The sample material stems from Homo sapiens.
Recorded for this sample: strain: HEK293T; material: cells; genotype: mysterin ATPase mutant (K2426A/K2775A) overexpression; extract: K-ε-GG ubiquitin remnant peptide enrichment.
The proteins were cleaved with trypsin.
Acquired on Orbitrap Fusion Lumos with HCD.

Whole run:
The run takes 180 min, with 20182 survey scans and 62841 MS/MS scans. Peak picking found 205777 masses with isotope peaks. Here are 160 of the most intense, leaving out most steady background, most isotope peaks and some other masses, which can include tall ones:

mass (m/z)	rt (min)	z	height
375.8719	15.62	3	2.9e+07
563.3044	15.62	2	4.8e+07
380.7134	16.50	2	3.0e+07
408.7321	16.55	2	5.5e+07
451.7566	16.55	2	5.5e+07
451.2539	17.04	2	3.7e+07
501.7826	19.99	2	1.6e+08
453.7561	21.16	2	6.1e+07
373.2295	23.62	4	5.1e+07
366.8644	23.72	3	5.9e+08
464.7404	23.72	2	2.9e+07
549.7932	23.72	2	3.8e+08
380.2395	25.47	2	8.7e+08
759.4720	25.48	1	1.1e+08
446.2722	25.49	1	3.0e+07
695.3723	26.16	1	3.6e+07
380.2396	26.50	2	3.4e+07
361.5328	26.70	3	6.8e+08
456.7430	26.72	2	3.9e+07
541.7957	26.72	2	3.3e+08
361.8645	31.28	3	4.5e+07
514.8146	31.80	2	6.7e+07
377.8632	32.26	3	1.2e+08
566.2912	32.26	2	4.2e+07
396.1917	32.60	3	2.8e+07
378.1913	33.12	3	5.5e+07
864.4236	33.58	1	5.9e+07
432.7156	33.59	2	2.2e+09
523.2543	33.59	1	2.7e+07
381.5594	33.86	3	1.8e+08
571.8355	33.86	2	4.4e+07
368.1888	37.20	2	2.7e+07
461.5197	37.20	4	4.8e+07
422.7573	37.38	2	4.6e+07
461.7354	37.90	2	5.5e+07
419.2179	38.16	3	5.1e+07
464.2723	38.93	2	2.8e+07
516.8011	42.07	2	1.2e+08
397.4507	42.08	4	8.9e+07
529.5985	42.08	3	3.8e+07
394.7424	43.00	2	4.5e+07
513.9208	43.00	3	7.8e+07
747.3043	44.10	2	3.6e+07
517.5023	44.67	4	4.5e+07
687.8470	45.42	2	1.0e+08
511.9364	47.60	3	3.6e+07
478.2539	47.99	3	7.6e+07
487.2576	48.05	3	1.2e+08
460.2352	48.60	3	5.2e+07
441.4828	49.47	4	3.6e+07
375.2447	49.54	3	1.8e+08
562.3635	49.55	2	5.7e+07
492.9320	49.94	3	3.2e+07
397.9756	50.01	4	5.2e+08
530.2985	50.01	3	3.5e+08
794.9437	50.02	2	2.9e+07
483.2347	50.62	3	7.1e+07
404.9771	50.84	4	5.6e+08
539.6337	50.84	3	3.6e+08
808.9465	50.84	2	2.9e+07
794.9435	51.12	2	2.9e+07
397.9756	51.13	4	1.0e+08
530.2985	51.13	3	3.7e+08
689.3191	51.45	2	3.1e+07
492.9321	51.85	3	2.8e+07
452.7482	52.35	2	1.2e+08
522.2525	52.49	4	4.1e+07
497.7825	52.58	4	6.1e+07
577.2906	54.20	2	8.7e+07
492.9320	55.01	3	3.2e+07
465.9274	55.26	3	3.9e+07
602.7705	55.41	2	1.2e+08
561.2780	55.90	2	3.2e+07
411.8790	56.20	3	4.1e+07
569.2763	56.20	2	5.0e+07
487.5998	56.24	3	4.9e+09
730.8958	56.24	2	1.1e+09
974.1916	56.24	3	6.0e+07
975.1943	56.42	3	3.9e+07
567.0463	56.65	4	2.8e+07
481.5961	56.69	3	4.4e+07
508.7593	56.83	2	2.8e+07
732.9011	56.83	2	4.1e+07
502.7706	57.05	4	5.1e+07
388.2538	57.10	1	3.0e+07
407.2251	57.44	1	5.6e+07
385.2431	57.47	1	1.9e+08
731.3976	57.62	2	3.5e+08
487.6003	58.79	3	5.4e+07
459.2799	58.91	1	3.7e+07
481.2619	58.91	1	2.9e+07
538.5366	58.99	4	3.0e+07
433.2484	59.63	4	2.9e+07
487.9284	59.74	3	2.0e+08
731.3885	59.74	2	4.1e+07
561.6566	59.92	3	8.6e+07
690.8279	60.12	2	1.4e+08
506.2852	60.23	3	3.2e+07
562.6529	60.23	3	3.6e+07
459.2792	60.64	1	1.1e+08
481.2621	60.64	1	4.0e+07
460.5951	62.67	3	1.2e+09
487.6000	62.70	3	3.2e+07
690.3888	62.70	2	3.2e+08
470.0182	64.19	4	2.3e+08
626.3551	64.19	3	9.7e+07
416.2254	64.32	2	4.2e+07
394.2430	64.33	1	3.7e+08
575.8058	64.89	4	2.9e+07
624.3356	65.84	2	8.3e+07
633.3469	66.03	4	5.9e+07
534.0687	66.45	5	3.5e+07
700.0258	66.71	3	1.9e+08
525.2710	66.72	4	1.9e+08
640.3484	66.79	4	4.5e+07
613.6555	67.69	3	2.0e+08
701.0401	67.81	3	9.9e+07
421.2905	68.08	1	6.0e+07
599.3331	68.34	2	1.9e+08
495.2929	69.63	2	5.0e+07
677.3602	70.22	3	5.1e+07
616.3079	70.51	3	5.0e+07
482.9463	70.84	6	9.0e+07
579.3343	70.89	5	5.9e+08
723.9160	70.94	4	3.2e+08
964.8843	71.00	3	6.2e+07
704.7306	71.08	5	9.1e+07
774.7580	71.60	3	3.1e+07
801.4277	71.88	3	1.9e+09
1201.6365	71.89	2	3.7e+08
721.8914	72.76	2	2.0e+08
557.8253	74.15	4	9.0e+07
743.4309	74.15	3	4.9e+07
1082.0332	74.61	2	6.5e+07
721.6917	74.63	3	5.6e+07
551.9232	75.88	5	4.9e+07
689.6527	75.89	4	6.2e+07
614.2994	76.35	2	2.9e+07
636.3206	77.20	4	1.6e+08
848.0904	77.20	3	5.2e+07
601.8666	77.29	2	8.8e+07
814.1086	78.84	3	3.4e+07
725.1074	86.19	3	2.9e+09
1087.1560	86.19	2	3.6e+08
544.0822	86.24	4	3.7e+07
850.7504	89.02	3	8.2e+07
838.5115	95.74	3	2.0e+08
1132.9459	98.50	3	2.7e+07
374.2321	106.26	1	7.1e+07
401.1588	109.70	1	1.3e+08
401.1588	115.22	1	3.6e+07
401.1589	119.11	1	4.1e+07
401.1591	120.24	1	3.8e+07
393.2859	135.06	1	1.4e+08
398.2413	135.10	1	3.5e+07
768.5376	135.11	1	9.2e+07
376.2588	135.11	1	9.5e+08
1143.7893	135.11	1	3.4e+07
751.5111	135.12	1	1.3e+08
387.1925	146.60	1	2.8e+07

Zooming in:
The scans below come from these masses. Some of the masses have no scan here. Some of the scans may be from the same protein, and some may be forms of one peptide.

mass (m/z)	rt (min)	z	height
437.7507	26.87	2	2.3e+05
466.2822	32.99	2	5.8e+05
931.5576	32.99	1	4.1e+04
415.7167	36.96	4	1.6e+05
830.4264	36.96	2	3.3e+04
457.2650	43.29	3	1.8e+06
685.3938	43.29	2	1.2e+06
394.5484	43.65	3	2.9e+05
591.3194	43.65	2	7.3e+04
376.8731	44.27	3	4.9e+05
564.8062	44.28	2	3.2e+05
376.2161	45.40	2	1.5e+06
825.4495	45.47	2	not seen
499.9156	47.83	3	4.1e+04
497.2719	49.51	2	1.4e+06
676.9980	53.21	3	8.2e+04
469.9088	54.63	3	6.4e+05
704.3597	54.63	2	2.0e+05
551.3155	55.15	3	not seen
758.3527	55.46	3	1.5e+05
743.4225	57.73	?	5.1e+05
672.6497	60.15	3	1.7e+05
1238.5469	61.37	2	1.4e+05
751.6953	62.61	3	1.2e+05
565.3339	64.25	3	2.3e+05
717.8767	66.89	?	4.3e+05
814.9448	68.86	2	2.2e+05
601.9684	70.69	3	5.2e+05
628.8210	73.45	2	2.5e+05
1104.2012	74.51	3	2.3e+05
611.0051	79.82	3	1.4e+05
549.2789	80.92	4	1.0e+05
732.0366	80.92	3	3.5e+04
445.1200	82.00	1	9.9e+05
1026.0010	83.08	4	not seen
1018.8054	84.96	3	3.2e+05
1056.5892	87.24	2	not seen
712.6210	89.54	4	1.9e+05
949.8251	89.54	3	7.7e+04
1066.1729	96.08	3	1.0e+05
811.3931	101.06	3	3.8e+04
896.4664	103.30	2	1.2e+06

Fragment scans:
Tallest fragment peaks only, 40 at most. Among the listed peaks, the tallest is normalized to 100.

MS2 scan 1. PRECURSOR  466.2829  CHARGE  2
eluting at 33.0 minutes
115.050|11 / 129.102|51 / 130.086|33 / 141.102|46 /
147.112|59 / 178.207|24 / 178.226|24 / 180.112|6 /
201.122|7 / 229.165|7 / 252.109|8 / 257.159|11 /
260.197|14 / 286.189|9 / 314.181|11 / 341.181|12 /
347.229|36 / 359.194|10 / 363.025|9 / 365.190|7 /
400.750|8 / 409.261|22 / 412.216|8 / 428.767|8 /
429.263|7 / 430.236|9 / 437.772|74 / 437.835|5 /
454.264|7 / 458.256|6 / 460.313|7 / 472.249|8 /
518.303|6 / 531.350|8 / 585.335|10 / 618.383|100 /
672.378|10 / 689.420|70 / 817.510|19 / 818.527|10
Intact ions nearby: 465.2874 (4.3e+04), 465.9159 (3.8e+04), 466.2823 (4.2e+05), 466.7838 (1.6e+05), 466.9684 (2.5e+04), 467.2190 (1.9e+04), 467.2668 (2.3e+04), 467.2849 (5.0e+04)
Putative IDs:
1. K(gg)ASAISIK 99%
Source protein: PEST proteolytic signal-containing nuclear protein (PCNP, Q8WW12)
Ion assignments: {"y1-18": 129.102, "y1-17": 130.086, "y1": 147.112, "internal IS": 201.122, "y2": 260.197, "a2": 286.189, "b2": 314.181, "y3": 347.229, "internal SAIS": 359.194, "y4": 460.313, "b4": 472.249, "y5": 531.350, "b5": 585.335, "y6": 618.383, "y7": 689.420}

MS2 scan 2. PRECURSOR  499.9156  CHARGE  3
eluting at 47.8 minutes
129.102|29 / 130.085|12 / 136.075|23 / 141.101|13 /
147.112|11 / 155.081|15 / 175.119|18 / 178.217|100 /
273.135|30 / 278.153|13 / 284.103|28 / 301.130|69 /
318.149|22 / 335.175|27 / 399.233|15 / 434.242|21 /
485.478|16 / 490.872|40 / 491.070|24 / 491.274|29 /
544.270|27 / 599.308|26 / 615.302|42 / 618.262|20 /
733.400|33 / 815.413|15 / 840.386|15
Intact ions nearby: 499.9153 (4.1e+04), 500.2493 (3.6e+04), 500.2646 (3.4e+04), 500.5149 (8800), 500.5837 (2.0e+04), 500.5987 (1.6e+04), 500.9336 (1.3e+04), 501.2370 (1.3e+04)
Putative IDs:
1. YHPGYFGK(gg)VGMK 99%
Source protein: Large ribosomal subunit protein uL15 (RPL27A, P46776)
Ion assignments: {"y1-18": 129.102, "y1-17": 130.085, "Imm-Y": 136.075, "y1": 147.112, "internal PG": 155.081, "a2": 273.135, "y2": 278.153, "b2": 301.130, "y3-17": 318.149, "y3": 335.175, "internal GK(gg)V": 399.233, "y4": 434.242, "y10^2": 599.308, "b5": 618.262, "y6": 733.400}

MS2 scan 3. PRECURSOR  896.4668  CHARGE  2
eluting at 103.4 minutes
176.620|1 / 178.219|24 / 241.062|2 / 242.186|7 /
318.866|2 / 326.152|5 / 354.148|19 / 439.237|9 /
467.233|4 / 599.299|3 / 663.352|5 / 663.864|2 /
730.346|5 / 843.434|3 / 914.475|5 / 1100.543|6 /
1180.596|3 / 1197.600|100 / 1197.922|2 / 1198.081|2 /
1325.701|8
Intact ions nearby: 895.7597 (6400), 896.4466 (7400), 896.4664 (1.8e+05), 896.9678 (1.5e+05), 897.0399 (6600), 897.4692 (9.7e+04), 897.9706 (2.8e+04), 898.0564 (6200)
Putative IDs: unidentified

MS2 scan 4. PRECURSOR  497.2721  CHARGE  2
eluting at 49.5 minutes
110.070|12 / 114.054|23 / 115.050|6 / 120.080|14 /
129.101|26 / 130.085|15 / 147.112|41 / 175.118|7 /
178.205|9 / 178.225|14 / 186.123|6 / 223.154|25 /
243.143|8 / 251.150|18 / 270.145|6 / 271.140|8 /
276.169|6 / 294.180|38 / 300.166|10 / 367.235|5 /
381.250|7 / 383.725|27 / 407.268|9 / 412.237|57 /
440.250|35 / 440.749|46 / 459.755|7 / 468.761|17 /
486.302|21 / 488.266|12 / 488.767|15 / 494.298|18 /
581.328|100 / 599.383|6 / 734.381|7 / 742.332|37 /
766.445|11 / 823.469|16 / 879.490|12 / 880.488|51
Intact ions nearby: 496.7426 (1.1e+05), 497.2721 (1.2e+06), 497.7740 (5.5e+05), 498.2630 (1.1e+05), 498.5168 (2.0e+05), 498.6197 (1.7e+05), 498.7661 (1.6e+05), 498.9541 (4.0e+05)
Putative IDs:
1. (ac)-AGK(gg)SSLFK 99%
Source protein: Ras-related protein Rab-9A (RAB9A, P51151)
Ion assignments: {"b1": 114.054, "Imm-F": 120.080, "y1-18": 129.101, "y1-17": 130.085, "y1": 147.112, "y2-18": 276.169, "y2": 294.180, "internal GK(gg)": 300.166, "y3": 407.268, "y6^2": 412.237, "y7^2": 440.749, "prec-18^2": 488.266, "y4": 494.298, "y5": 581.328, "y6": 823.469, "y7": 880.488}

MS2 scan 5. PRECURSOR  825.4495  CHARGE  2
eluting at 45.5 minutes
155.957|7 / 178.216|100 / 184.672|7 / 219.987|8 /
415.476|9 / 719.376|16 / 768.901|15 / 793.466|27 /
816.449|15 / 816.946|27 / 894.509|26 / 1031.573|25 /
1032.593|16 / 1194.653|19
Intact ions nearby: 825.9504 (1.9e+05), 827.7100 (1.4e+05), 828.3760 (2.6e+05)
Putative IDs:
1. IVGWYHTGPK(gg)LHK 85%
2. IVGWYHTGPKLHK(gg) 15%
Source protein: 26S proteasome non-ATPase regulatory subunit 7 (PSMD7, P51665)
Ion assignments under the best match: {"y11^2": 719.376, "y12^2": 768.901, "y6": 793.466, "prec-18^2": 816.449, "prec-17^2": 816.946, "y7": 894.509, "y8": 1031.573, "y9": 1194.653}

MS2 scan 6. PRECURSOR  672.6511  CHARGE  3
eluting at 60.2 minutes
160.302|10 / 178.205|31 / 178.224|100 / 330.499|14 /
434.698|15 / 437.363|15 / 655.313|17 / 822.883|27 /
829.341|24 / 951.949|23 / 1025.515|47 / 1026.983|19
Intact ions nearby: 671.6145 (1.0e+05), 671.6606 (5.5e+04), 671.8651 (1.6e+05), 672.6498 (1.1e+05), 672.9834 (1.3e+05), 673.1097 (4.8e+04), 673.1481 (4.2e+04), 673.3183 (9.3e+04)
Putative IDs:
1. K(gg)EGYDFHSSSEFEIVK 90%
Source protein: Alpha-centractin (ACTR1A, P61163)
Ion assignments: {"y11^2": 655.313, "y14^2": 822.883, "b13^2": 829.341, "y9": 1025.515}

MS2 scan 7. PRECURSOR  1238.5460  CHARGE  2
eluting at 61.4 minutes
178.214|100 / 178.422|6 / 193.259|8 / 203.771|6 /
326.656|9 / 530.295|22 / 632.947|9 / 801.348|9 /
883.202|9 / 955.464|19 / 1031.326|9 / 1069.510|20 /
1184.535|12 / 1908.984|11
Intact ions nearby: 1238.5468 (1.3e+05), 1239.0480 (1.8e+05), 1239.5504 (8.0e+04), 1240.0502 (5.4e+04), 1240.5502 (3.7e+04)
Putative IDs:
1. (ac)-AMNYNAK(gg)DEVDGGPPC(cam)APGGTAK 60%
Source protein: Cell cycle control protein 50A (TMEM30A, Q9NV96), if the peptide is right
Ion assignments: {"y6": 530.295, "y10": 955.464, "y12": 1069.510, "y13": 1184.535}

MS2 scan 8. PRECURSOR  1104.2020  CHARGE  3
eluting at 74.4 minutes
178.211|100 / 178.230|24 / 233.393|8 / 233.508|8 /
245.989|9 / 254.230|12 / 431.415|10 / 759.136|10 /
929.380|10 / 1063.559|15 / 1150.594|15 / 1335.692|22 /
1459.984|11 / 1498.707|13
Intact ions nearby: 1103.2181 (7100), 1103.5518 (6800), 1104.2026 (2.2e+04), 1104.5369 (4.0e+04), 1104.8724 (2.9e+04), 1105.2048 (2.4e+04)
Putative IDs:
1. KVEPWK(gg)EQFFESYYGQSSGLSLEDSKK 45%
2. K(gg)VEPWKEQFFESYYGQSSGLSLEDSKK 15%
Source protein: Putative Polycomb group protein ASXL2 (ASXL2, Q76L83), if the peptide is right
Ion assignments under the best match: {"y10": 1063.559, "y11": 1150.594, "y13": 1335.692}

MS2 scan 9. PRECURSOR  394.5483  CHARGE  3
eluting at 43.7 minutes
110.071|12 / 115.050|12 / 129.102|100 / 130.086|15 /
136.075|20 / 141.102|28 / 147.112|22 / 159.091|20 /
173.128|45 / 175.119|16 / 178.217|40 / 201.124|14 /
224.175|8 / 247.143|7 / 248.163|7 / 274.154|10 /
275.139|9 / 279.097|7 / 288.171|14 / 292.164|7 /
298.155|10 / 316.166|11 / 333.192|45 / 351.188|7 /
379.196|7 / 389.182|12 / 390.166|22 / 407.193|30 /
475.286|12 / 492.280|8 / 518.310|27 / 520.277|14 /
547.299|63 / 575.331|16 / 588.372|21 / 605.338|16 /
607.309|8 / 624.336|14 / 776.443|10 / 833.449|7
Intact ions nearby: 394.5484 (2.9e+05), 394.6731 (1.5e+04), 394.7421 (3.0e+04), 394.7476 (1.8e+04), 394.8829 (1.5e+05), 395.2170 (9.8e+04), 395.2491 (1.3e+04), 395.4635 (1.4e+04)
Putative IDs:
1. KYDLSK(gg)WK 99%
Source protein: Unconventional myosin-VI (MYO6, Q9UM54)
Ion assignments: {"y1-18": 129.102, "y1-17": 130.086, "Imm-Y": 136.075, "y1": 147.112, "Imm-W": 159.091, "b2-18": 274.154, "b2-17": 275.139, "y3^2": 288.171, "b2": 292.164, "y2-17": 316.166, "y2": 333.192, "a3": 379.196, "b3-18": 389.182, "b3-17": 390.166, "b3": 407.193, "a4": 492.280, "b4": 520.277, "y3": 575.331, "b5": 607.309}

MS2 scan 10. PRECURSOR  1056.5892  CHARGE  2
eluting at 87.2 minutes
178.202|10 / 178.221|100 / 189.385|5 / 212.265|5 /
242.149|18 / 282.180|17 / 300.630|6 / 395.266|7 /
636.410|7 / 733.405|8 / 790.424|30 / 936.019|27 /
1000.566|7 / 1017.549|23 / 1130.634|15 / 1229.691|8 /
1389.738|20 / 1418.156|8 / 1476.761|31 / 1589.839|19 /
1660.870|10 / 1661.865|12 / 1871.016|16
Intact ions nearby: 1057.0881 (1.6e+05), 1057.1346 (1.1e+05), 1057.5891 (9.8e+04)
Putative IDs:
1. LQPIALSC(cam)VLNIGAC(cam)K(gg)LK 98%
Source protein: Peptidyl-prolyl cis-trans isomerase D (PPID, Q08752)
Ion assignments: {"b2": 242.149, "internal PIA": 282.180, "internal PIAL": 395.266, "b6": 636.410, "y5": 733.405, "y6": 790.424, "y16^2": 936.019, "y8": 1017.549, "y9": 1130.634, "y10": 1229.691, "y11": 1389.738, "y12": 1476.761, "y13": 1589.839, "y14": 1660.870, "y14+i": 1661.865, "y16": 1871.016}

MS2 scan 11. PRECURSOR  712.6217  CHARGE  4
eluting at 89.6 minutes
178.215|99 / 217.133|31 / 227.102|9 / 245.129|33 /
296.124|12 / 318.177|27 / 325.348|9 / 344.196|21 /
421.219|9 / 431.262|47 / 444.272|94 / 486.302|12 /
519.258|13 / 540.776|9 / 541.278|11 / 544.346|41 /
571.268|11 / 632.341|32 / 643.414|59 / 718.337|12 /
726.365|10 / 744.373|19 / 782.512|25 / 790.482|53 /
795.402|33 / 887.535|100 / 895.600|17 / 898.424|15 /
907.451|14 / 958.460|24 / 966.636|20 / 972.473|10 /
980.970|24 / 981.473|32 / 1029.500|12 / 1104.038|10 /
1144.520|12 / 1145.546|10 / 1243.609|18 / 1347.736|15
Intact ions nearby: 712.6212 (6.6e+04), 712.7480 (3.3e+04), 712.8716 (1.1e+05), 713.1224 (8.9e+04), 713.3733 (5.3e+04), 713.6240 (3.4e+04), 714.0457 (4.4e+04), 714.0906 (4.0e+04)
Putative IDs:
1. K(gg)EFIYYADVKEPESFPFVILGNK 99%
Source protein: Ras-related protein Rab-9A (RAB9A, P51151)
Ion assignments: {"internal FP-28": 217.133, "internal EP": 227.102, "internal FP": 245.129, "y3": 318.177, "a2": 344.196, "y4": 431.262, "y8^2": 444.272, "b3": 519.258, "y5": 544.346, "b4": 632.341, "y6": 643.414, "y7": 790.482, "b5": 795.402, "y8": 887.535, "b14-18^2": 898.424, "b6": 958.460, "b15^2": 980.970, "b15^2+i": 981.473, "b7": 1029.500, "b8": 1144.520, "b9": 1243.609, "y12": 1347.736}

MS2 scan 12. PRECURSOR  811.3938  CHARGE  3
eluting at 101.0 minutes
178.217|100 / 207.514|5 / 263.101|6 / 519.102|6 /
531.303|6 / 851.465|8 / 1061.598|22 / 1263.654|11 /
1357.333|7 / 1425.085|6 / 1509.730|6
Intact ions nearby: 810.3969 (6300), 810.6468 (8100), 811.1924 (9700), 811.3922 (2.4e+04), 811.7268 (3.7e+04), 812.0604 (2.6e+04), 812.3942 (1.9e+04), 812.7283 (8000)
Putative IDs:
1. QC(cam)C(cam)VLFDFVSDPLSDLK(gg)FK 55%
Source protein: Serine/threonine-protein phosphatase 2A 56 kDa regulatory subunit delta isoform (PPP2R5D, Q14738), if the peptide is right
Ion assignments: {"y8^2": 531.303, "y6": 851.465, "y8": 1061.598, "y10": 1263.654}

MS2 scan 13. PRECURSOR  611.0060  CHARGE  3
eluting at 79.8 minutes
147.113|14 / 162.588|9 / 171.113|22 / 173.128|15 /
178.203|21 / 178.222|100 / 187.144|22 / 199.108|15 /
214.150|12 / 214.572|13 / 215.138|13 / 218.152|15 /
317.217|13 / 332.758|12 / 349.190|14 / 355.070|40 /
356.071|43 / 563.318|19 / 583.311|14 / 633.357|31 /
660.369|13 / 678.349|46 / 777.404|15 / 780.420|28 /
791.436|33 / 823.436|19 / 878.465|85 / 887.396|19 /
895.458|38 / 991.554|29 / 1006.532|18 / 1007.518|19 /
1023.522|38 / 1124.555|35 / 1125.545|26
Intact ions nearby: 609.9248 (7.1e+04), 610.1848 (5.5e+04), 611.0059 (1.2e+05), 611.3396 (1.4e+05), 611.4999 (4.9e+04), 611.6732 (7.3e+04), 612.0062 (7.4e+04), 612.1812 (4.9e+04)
Putative IDs:
1. QIK(gg)NLEISIDTLMAK 99%
Source protein: Unconventional myosin-VI (MYO6, Q9UM54)
Ion assignments: {"y1": 147.113, "y2": 218.152, "y3": 349.190, "y5": 563.318, "y6": 678.349, "y7": 791.436, "b6-17": 823.436, "y8": 878.465, "y9": 991.554}

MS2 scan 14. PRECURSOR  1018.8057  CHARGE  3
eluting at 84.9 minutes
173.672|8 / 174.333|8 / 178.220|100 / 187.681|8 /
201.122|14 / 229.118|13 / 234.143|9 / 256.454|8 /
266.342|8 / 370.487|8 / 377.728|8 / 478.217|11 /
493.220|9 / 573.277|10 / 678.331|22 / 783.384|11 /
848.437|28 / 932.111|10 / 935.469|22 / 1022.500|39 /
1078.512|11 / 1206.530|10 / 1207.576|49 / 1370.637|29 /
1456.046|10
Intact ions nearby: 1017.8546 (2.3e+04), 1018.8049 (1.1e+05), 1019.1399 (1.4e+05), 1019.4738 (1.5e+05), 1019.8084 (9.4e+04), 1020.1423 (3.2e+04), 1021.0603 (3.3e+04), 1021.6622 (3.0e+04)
Putative IDs:
1. VEPWK(gg)EQFFESYYGQSSGLSLEDSK 90%
Source protein: Putative Polycomb group protein ASXL2 (ASXL2, Q76L83)
Ion assignments: {"a2": 201.122, "b2": 229.118, "y2": 234.143, "y4": 478.217, "y6": 678.331, "y8": 848.437, "y9": 935.469, "y10": 1022.500, "y12": 1207.576, "y13": 1370.637}

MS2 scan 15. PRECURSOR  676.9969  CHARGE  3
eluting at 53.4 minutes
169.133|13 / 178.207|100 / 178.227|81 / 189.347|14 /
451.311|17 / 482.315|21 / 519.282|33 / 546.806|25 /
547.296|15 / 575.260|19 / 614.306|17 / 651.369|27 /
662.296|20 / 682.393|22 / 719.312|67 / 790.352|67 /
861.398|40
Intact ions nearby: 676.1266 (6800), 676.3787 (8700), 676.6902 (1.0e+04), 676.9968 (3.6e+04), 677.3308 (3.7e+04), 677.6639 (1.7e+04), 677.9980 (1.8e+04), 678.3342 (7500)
Putative IDs:
1. YK(gg)HALPVGGMAAGSGDMPR 90%
Source protein: T-complex protein 11-like protein 1 (TCP11L1, Q9NUJ3)
Ion assignments: {"b9^2": 519.282, "y5": 575.260, "b4": 614.306, "y6": 662.296, "y7": 719.312, "y8": 790.352, "y9": 861.398}

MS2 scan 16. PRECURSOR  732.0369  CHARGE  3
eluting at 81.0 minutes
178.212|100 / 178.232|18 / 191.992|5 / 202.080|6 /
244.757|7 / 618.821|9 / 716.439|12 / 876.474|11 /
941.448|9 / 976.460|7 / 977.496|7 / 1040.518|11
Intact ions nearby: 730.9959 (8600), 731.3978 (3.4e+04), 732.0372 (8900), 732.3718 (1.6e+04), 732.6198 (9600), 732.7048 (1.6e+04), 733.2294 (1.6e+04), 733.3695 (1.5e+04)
Putative IDs:
1. ELNARPMEVFMC(cam)SVLK(gg)R 90%
Source protein: Small COPII coat GTPase SAR1A (SAR1A, Q9NR31)
Ion assignments: {"y9-17^2": 618.821, "y5": 716.439, "y6": 876.474, "b8": 941.448, "b9": 1040.518}

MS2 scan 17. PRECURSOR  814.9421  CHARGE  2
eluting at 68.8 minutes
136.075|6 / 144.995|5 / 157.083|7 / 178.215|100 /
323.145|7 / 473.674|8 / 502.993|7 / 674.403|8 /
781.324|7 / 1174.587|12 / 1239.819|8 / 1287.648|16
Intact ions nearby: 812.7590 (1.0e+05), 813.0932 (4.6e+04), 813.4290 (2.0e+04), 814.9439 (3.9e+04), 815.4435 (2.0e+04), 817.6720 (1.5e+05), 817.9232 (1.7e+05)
Putative IDs:
1. K(gg)VLGDLIFNQPDR 60%
Source protein: Dephospho-CoA kinase domain-containing protein (DCAKD, Q8WVC6), if the peptide is right
Ion assignments: {"y10": 1174.587, "y11": 1287.648}

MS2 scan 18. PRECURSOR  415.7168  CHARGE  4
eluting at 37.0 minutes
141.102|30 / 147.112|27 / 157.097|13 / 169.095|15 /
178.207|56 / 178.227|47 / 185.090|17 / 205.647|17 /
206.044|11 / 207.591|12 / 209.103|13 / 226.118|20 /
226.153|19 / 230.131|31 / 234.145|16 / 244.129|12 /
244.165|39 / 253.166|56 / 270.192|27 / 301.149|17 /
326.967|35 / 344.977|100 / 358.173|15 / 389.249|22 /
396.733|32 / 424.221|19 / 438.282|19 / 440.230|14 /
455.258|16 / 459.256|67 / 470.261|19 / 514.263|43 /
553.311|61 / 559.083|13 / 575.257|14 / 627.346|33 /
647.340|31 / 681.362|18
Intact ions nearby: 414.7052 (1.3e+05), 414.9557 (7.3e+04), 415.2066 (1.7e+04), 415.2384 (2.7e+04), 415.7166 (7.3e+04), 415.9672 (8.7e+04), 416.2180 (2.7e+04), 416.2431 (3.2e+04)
Putative IDs:
1. IRPADQYK(gg)DPQSK 99%
Source protein: Unconventional myosin-VI (MYO6, Q9UM54)
Ion assignments: {"y1": 147.112, "y4^2": 230.131, "y2": 234.145, "b2-17": 253.166, "b2": 270.192, "b4": 438.282, "y4": 459.256, "b5": 553.311, "b6": 681.362}

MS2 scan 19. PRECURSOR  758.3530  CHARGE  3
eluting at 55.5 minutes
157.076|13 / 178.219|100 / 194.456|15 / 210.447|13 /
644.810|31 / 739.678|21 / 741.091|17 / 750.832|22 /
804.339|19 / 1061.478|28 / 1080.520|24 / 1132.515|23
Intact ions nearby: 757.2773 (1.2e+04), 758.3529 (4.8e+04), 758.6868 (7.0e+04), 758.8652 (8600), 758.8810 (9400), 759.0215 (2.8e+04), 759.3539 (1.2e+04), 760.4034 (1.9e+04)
Putative IDs:
1. (pyro)-QK(gg)GSYLTHEASGLDEQGEAR 60%
Source protein: Cell adhesion molecule 4 (CADM4, Q8NFZ8), if the peptide is right
Ion assignments: {"y7": 804.339, "y10": 1061.478, "y11": 1132.515}

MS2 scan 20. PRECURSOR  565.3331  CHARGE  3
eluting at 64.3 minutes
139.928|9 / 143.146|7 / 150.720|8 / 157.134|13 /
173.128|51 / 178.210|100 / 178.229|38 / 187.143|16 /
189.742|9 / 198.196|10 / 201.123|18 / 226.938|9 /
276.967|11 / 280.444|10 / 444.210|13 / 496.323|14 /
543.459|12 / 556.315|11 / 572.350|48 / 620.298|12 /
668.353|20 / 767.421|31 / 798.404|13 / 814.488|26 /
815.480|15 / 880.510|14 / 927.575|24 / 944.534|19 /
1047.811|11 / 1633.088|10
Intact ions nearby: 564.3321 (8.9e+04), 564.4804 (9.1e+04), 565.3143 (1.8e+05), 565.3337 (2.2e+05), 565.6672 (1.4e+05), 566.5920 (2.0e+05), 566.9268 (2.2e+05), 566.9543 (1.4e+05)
Putative IDs:
1. HVVFGQVIK(gg)GIGVAR 90%
Source protein: Peptidyl-prolyl cis-trans isomerase D (PPID, Q08752)
Ion assignments: {"y6": 572.350, "b6": 668.353, "b7": 767.421, "y7": 814.488, "b8": 880.510, "y8": 927.575}

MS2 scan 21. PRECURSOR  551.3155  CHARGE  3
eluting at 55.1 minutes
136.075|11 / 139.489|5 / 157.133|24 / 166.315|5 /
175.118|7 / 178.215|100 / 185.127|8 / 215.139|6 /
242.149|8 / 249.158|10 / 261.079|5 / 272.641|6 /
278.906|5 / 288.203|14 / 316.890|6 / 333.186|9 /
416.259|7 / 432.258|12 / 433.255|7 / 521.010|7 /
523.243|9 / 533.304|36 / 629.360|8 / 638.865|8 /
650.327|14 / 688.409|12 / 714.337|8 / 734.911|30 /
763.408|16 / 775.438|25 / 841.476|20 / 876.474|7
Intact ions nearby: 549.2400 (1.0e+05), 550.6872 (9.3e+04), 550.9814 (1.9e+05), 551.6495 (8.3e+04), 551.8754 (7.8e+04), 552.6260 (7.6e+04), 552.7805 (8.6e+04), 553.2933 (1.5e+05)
Putative IDs: unassigned

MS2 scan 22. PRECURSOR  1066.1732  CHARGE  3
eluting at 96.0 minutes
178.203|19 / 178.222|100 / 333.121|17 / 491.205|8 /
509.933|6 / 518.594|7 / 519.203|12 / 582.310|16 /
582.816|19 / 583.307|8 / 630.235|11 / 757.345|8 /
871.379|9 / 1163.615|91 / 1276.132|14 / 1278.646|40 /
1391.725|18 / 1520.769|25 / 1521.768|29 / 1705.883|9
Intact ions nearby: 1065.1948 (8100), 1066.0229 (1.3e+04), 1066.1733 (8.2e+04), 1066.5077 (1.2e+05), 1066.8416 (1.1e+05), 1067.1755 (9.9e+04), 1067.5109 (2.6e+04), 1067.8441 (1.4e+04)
Putative IDs:
1. MSNWQGAIDSC(cam)LEALELDPSNTK(gg)ALYR 60%
Source protein: Peptidyl-prolyl cis-trans isomerase D (PPID, Q08752), if the peptide is right
Ion assignments: {"b3": 333.121, "a4": 491.205, "b4": 519.203, "y9^2": 582.310, "y9^2+i": 582.816, "b5-17": 630.235, "b8-17": 871.379, "y9": 1163.615, "y10": 1278.646, "y11": 1391.725, "y12": 1520.769, "y12+i": 1521.768}

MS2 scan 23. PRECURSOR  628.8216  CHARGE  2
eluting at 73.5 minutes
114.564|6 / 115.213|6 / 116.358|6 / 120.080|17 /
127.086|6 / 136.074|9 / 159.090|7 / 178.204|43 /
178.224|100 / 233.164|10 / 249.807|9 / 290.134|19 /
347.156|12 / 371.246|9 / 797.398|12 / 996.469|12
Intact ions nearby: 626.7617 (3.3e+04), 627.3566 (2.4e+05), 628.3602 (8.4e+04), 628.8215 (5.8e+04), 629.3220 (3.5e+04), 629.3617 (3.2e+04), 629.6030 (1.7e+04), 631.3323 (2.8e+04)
Putative IDs:
1. IK(gg)FMYLGPSS 90%
Source protein: Isoform 2 of Androgen-induced gene 1 protein (AIG1, Q9NVV5-1)
Ion assignments: {"Imm-F": 120.080, "Imm-Y": 136.074, "y3": 290.134, "y4": 347.156, "b5": 797.398}

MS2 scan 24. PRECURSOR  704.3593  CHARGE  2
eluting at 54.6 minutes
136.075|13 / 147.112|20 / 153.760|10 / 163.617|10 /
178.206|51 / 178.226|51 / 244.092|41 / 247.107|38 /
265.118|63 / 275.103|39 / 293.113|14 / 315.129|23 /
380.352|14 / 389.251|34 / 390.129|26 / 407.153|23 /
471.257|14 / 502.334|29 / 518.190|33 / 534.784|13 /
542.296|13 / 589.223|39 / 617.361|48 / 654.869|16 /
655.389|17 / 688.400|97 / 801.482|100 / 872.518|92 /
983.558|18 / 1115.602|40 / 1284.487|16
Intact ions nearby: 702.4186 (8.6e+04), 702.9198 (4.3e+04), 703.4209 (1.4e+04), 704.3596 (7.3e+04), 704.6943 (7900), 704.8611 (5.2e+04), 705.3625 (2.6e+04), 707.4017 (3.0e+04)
Putative IDs:
1. EYDQALADLK(gg)K 95%
Source protein: Peptidyl-prolyl cis-trans isomerase D (PPID, Q08752)
Ion assignments: {"Imm-Y": 136.075, "y1": 147.112, "internal DQ": 244.092, "a2": 265.118, "b2-18": 275.103, "b2": 293.113, "internal DQA": 315.129, "y2": 389.251, "b3-18": 390.129, "internal YDQ": 407.153, "internal DLK(gg)": 471.257, "y3": 502.334, "b4-18": 518.190, "internal ADLK(gg)": 542.296, "b5-18": 589.223, "y4": 617.361, "y5": 688.400, "y6": 801.482, "y7": 872.518, "y8-17": 983.558, "y9": 1115.602}

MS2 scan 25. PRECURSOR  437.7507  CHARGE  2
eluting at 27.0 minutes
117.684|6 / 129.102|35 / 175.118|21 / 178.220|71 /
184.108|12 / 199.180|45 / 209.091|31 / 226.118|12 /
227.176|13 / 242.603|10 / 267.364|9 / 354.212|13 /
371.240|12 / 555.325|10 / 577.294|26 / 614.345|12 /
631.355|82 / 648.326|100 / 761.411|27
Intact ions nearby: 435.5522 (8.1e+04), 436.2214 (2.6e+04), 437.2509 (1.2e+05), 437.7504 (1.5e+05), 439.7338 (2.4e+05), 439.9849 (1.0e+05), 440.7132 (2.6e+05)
Putative IDs: none found

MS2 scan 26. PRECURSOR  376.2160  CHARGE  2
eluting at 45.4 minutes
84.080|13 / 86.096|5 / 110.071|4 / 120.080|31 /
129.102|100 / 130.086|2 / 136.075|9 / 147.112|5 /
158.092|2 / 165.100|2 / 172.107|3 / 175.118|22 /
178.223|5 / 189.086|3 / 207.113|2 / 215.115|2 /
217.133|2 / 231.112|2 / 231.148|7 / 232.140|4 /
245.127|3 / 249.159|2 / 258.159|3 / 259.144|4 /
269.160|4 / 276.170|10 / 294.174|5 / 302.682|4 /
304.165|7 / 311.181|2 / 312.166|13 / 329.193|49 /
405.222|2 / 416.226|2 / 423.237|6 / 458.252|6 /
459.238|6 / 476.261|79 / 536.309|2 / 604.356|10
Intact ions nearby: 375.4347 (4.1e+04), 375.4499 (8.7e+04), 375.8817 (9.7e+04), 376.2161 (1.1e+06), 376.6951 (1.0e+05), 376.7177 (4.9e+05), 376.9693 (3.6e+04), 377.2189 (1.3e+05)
Putative IDs: no confident match

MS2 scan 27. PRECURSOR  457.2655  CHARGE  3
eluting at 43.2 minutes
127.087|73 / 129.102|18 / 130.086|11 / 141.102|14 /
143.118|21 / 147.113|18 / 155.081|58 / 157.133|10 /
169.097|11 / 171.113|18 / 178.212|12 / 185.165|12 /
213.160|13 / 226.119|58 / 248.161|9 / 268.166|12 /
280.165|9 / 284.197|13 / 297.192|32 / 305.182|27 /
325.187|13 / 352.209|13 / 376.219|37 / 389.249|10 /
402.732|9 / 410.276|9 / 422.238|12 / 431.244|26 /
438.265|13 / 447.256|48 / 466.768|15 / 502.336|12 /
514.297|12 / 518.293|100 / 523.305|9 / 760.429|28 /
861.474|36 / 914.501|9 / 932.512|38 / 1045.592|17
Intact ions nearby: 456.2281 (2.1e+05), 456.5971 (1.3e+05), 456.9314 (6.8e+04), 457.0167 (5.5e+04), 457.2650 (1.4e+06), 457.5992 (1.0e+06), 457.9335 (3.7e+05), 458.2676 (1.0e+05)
Putative IDs:
1. GPAVLATK(gg)AAAGTK 99%
Source protein: Unconventional myosin-VI (MYO6, Q9UM54)
Ion assignments: {"a2": 127.087, "y1-18": 129.102, "y1-17": 130.086, "internal PA-28": 141.102, "internal AV-28": 143.118, "y1": 147.113, "b2": 155.081, "internal PA": 169.097, "internal AV": 171.113, "internal VL-28": 185.165, "internal VL": 213.160, "b3": 226.119, "y2": 248.161, "internal PAV": 268.166, "internal AVL": 284.197, "a4": 297.192, "y3": 305.182, "b4": 325.187, "y4": 376.219, "y8-18^2": 422.238, "y8^2": 431.244, "y5": 447.256, "y10-18^2": 514.297, "y6": 518.293, "y10^2": 523.305, "y7": 760.429, "y8": 861.474, "y9-18": 914.501, "y9": 932.512, "y10": 1045.592}

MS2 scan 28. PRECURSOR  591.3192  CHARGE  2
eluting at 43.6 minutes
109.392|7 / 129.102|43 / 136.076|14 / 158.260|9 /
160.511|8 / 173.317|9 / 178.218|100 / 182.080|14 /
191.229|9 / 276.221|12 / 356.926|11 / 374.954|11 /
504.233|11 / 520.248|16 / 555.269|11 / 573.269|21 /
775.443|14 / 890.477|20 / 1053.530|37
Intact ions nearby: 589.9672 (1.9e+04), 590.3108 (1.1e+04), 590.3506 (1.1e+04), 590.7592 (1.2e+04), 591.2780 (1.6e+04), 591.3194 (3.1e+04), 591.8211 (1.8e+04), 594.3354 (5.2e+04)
Putative IDs:
1. KYDLSK(gg)WK 70%
2. KYDLSKWK(gg) 15%
Source protein: Unconventional myosin-VI (MYO6, Q9UM54)
Ion assignments under the best match: {"y1-18": 129.102, "Imm-Y": 136.076, "y5": 775.443, "y6": 890.477, "y7": 1053.530}

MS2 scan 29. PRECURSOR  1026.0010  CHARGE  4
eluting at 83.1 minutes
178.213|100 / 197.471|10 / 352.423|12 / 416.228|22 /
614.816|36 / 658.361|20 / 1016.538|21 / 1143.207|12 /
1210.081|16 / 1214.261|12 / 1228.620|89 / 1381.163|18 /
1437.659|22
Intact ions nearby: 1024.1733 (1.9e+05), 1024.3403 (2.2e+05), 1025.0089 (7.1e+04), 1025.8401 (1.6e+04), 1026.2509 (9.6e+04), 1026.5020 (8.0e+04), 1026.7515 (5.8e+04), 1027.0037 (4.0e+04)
Putative IDs:
1. AC(cam)YLSINPQK(gg)DETLETEKAQYYLPDGSTIEIGPSR 30%
2. AC(cam)YLSINPQKDETLETEK(gg)AQYYLPDGSTIEIGPSR 30%
Source protein: Alpha-centractin (ACTR1A, P61163), if the peptide is right
Ion assignments under the best match: {"y4": 416.228, "y12^2": 614.816, "y6": 658.361, "y10": 1016.538, "y12": 1228.620}

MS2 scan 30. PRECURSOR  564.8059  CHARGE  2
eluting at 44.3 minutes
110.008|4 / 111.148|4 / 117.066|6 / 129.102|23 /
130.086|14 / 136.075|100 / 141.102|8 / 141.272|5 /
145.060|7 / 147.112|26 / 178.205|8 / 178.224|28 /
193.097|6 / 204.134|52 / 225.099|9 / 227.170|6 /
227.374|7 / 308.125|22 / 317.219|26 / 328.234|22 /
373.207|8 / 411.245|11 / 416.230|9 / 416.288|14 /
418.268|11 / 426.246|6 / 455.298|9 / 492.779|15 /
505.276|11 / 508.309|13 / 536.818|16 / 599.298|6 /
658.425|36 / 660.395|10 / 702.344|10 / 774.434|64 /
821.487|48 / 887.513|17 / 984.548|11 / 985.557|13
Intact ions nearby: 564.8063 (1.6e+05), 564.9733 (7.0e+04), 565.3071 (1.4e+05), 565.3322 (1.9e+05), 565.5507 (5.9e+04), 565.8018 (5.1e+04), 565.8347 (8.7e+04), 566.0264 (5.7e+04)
Putative IDs:
1. SGYYK(gg)VLGK 99%
Source protein: Large ribosomal subunit protein uL15 (RPL27A, P46776)
Ion assignments: {"a2": 117.066, "y1-18": 129.102, "y1-17": 130.086, "Imm-Y": 136.075, "b2": 145.060, "y1": 147.112, "y2": 204.134, "b3": 308.125, "y3": 317.219, "y6^2": 411.245, "y4": 416.288, "internal K(gg)VL": 455.298, "y7^2": 492.779, "internal YK(gg)V": 505.276, "y5": 658.425, "y6": 821.487, "y7": 984.548, "y7+i": 985.557}

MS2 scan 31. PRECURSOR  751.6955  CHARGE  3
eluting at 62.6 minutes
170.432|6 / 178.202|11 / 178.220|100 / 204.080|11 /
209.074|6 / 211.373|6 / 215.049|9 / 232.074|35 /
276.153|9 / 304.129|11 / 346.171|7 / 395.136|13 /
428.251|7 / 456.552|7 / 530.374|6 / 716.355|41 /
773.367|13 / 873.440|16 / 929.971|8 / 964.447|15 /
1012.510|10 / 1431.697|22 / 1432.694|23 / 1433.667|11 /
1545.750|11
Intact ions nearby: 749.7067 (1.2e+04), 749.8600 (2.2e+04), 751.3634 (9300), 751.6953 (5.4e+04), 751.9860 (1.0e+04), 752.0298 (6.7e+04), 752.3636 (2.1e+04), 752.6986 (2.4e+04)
Putative IDs:
1. AC(cam)YLSINPQK(gg)DETLETEK 90%
Source protein: Alpha-centractin (ACTR1A, P61163)
Ion assignments: {"a2": 204.080, "b2": 232.074, "y2": 276.153, "b3": 395.136, "internal LSIN": 428.251, "y11^2": 716.355, "y12^2": 773.367, "y14^2": 873.440, "y15^2": 929.971, "y8": 964.447, "y11": 1431.697, "y11+i": 1432.694, "y12": 1545.750}

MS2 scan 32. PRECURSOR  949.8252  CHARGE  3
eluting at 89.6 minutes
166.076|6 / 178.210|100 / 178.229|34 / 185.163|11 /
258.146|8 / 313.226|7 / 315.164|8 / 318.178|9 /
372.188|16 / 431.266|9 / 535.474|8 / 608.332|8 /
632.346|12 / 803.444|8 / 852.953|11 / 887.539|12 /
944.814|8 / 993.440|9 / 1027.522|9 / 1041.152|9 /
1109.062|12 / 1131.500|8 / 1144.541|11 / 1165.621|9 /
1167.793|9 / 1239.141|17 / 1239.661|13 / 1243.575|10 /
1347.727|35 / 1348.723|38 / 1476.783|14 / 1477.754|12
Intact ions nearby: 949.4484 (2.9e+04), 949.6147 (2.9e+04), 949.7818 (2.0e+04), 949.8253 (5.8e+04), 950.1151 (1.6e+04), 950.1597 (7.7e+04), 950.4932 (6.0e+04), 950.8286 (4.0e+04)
The same neutral mass as scan 11, at another charge and at about the same time. Shared peaks include scan 11's b4, b8, y3, y4, y8 and y12.
Putative IDs:
1. K(gg)EFIYYADVKEPESFPFVILGNK 90%
Source protein: Ras-related protein Rab-9A (RAB9A, P51151)
Ion assignments: {"y3": 318.178, "b2": 372.188, "y4": 431.266, "b4": 632.346, "y8": 887.539, "b8": 1144.541, "b9": 1243.575, "y12": 1347.727, "y12+i": 1348.723, "y13": 1476.783}

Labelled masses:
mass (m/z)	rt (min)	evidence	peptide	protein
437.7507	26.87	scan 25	not assigned	-
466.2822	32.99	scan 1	K(gg)ASAISIK	PCNP
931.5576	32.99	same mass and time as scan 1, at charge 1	K(gg)ASAISIK	PCNP
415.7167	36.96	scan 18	IRPADQYK(gg)DPQSK	MYO6
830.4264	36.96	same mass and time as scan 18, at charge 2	IRPADQYK(gg)DPQSK	MYO6
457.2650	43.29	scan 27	GPAVLATK(gg)AAAGTK	MYO6
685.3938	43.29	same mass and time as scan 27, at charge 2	GPAVLATK(gg)AAAGTK	MYO6
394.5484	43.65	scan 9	KYDLSK(gg)WK	MYO6
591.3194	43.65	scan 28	KYDLSK(gg)WK (site uncertain)	MYO6
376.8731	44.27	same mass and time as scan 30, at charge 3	SGYYK(gg)VLGK	RPL27A
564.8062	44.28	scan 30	SGYYK(gg)VLGK	RPL27A
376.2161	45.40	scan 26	not assigned	-
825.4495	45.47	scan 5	IVGWYHTGPK(gg)LHK (site uncertain)	PSMD7
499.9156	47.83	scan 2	YHPGYFGK(gg)VGMK	RPL27A
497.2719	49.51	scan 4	(ac)-AGK(gg)SSLFK	RAB9A
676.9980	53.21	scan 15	YK(gg)HALPVGGMAAGSGDMPR	TCP11L1
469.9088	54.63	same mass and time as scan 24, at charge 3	EYDQALADLK(gg)K	PPID
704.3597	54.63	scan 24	EYDQALADLK(gg)K	PPID
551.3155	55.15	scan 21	not assigned	-
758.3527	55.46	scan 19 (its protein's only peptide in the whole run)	(pyro)-QK(gg)GSYLTHEASGLDEQGEAR (uncertain)	CADM4, if the peptide is right (rests on one peptide)
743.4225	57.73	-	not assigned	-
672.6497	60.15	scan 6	K(gg)EGYDFHSSSEFEIVK	ACTR1A
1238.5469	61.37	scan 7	(ac)-AMNYNAK(gg)DEVDGGPPC(cam)APGGTAK (uncertain)	TMEM30A, if the peptide is right
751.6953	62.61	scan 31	AC(cam)YLSINPQK(gg)DETLETEK	ACTR1A
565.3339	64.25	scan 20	HVVFGQVIK(gg)GIGVAR	PPID
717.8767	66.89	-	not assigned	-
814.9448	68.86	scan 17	K(gg)VLGDLIFNQPDR (uncertain)	DCAKD, if the peptide is right
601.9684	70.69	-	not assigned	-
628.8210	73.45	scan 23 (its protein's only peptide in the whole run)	IK(gg)FMYLGPSS	AIG1 (rests on one peptide)
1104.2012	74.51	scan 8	KVEPWK(gg)EQFFESYYGQSSGLSLEDSKK (only a guess)	ASXL2, if the peptide is right
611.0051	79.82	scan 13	QIK(gg)NLEISIDTLMAK	MYO6
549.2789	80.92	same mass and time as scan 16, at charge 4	ELNARPMEVFMC(cam)SVLK(gg)R	SAR1A
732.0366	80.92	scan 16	ELNARPMEVFMC(cam)SVLK(gg)R	SAR1A
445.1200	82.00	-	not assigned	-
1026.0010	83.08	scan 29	AC(cam)YLSINPQK(gg)DETLETEKAQYYLPDGSTIEIGPSR (only a guess)	ACTR1A, if the peptide is right
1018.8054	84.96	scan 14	VEPWK(gg)EQFFESYYGQSSGLSLEDSK	ASXL2
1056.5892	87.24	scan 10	LQPIALSC(cam)VLNIGAC(cam)K(gg)LK	PPID
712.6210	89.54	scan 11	K(gg)EFIYYADVKEPESFPFVILGNK	RAB9A
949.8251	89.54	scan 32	K(gg)EFIYYADVKEPESFPFVILGNK	RAB9A
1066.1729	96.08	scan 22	MSNWQGAIDSC(cam)LEALELDPSNTK(gg)ALYR (uncertain)	PPID, if the peptide is right
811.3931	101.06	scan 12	QC(cam)C(cam)VLFDFVSDPLSDLK(gg)FK (uncertain)	PPP2R5D, if the peptide is right
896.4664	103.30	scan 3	not assigned	-

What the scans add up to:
- Scans 2 and 30: 2 peptides of Large ribosomal subunit protein uL15 (RPL27A, P46776). These scans cover residues 48-59 and 106-114 of its 148 residues.
- Scans 4, 11 and 32: 2 peptides of Ras-related protein Rab-9A (RAB9A, P51151). These scans cover residues 2-9 and 103-125 of its 201 residues.
- Scans 6 and 31: 2 peptides of Alpha-centractin (ACTR1A, P61163). These scans cover residues 200-215 and 221-238 of its 376 residues. Scan 29 may belong here too.
- Scans 9, 13, 18, 27 and 28: 4 peptides of Unconventional myosin-VI (MYO6, Q9UM54). These scans cover residues 870-884, 1069-1090 and 1185-1197 of its 1294 residues.
- Scans 10, 20 and 24: 3 peptides of Peptidyl-prolyl cis-trans isomerase D (PPID, Q08752). These scans cover residues 146-160, 268-285 and 322-332 of its 370 residues. Scan 22 may belong here too.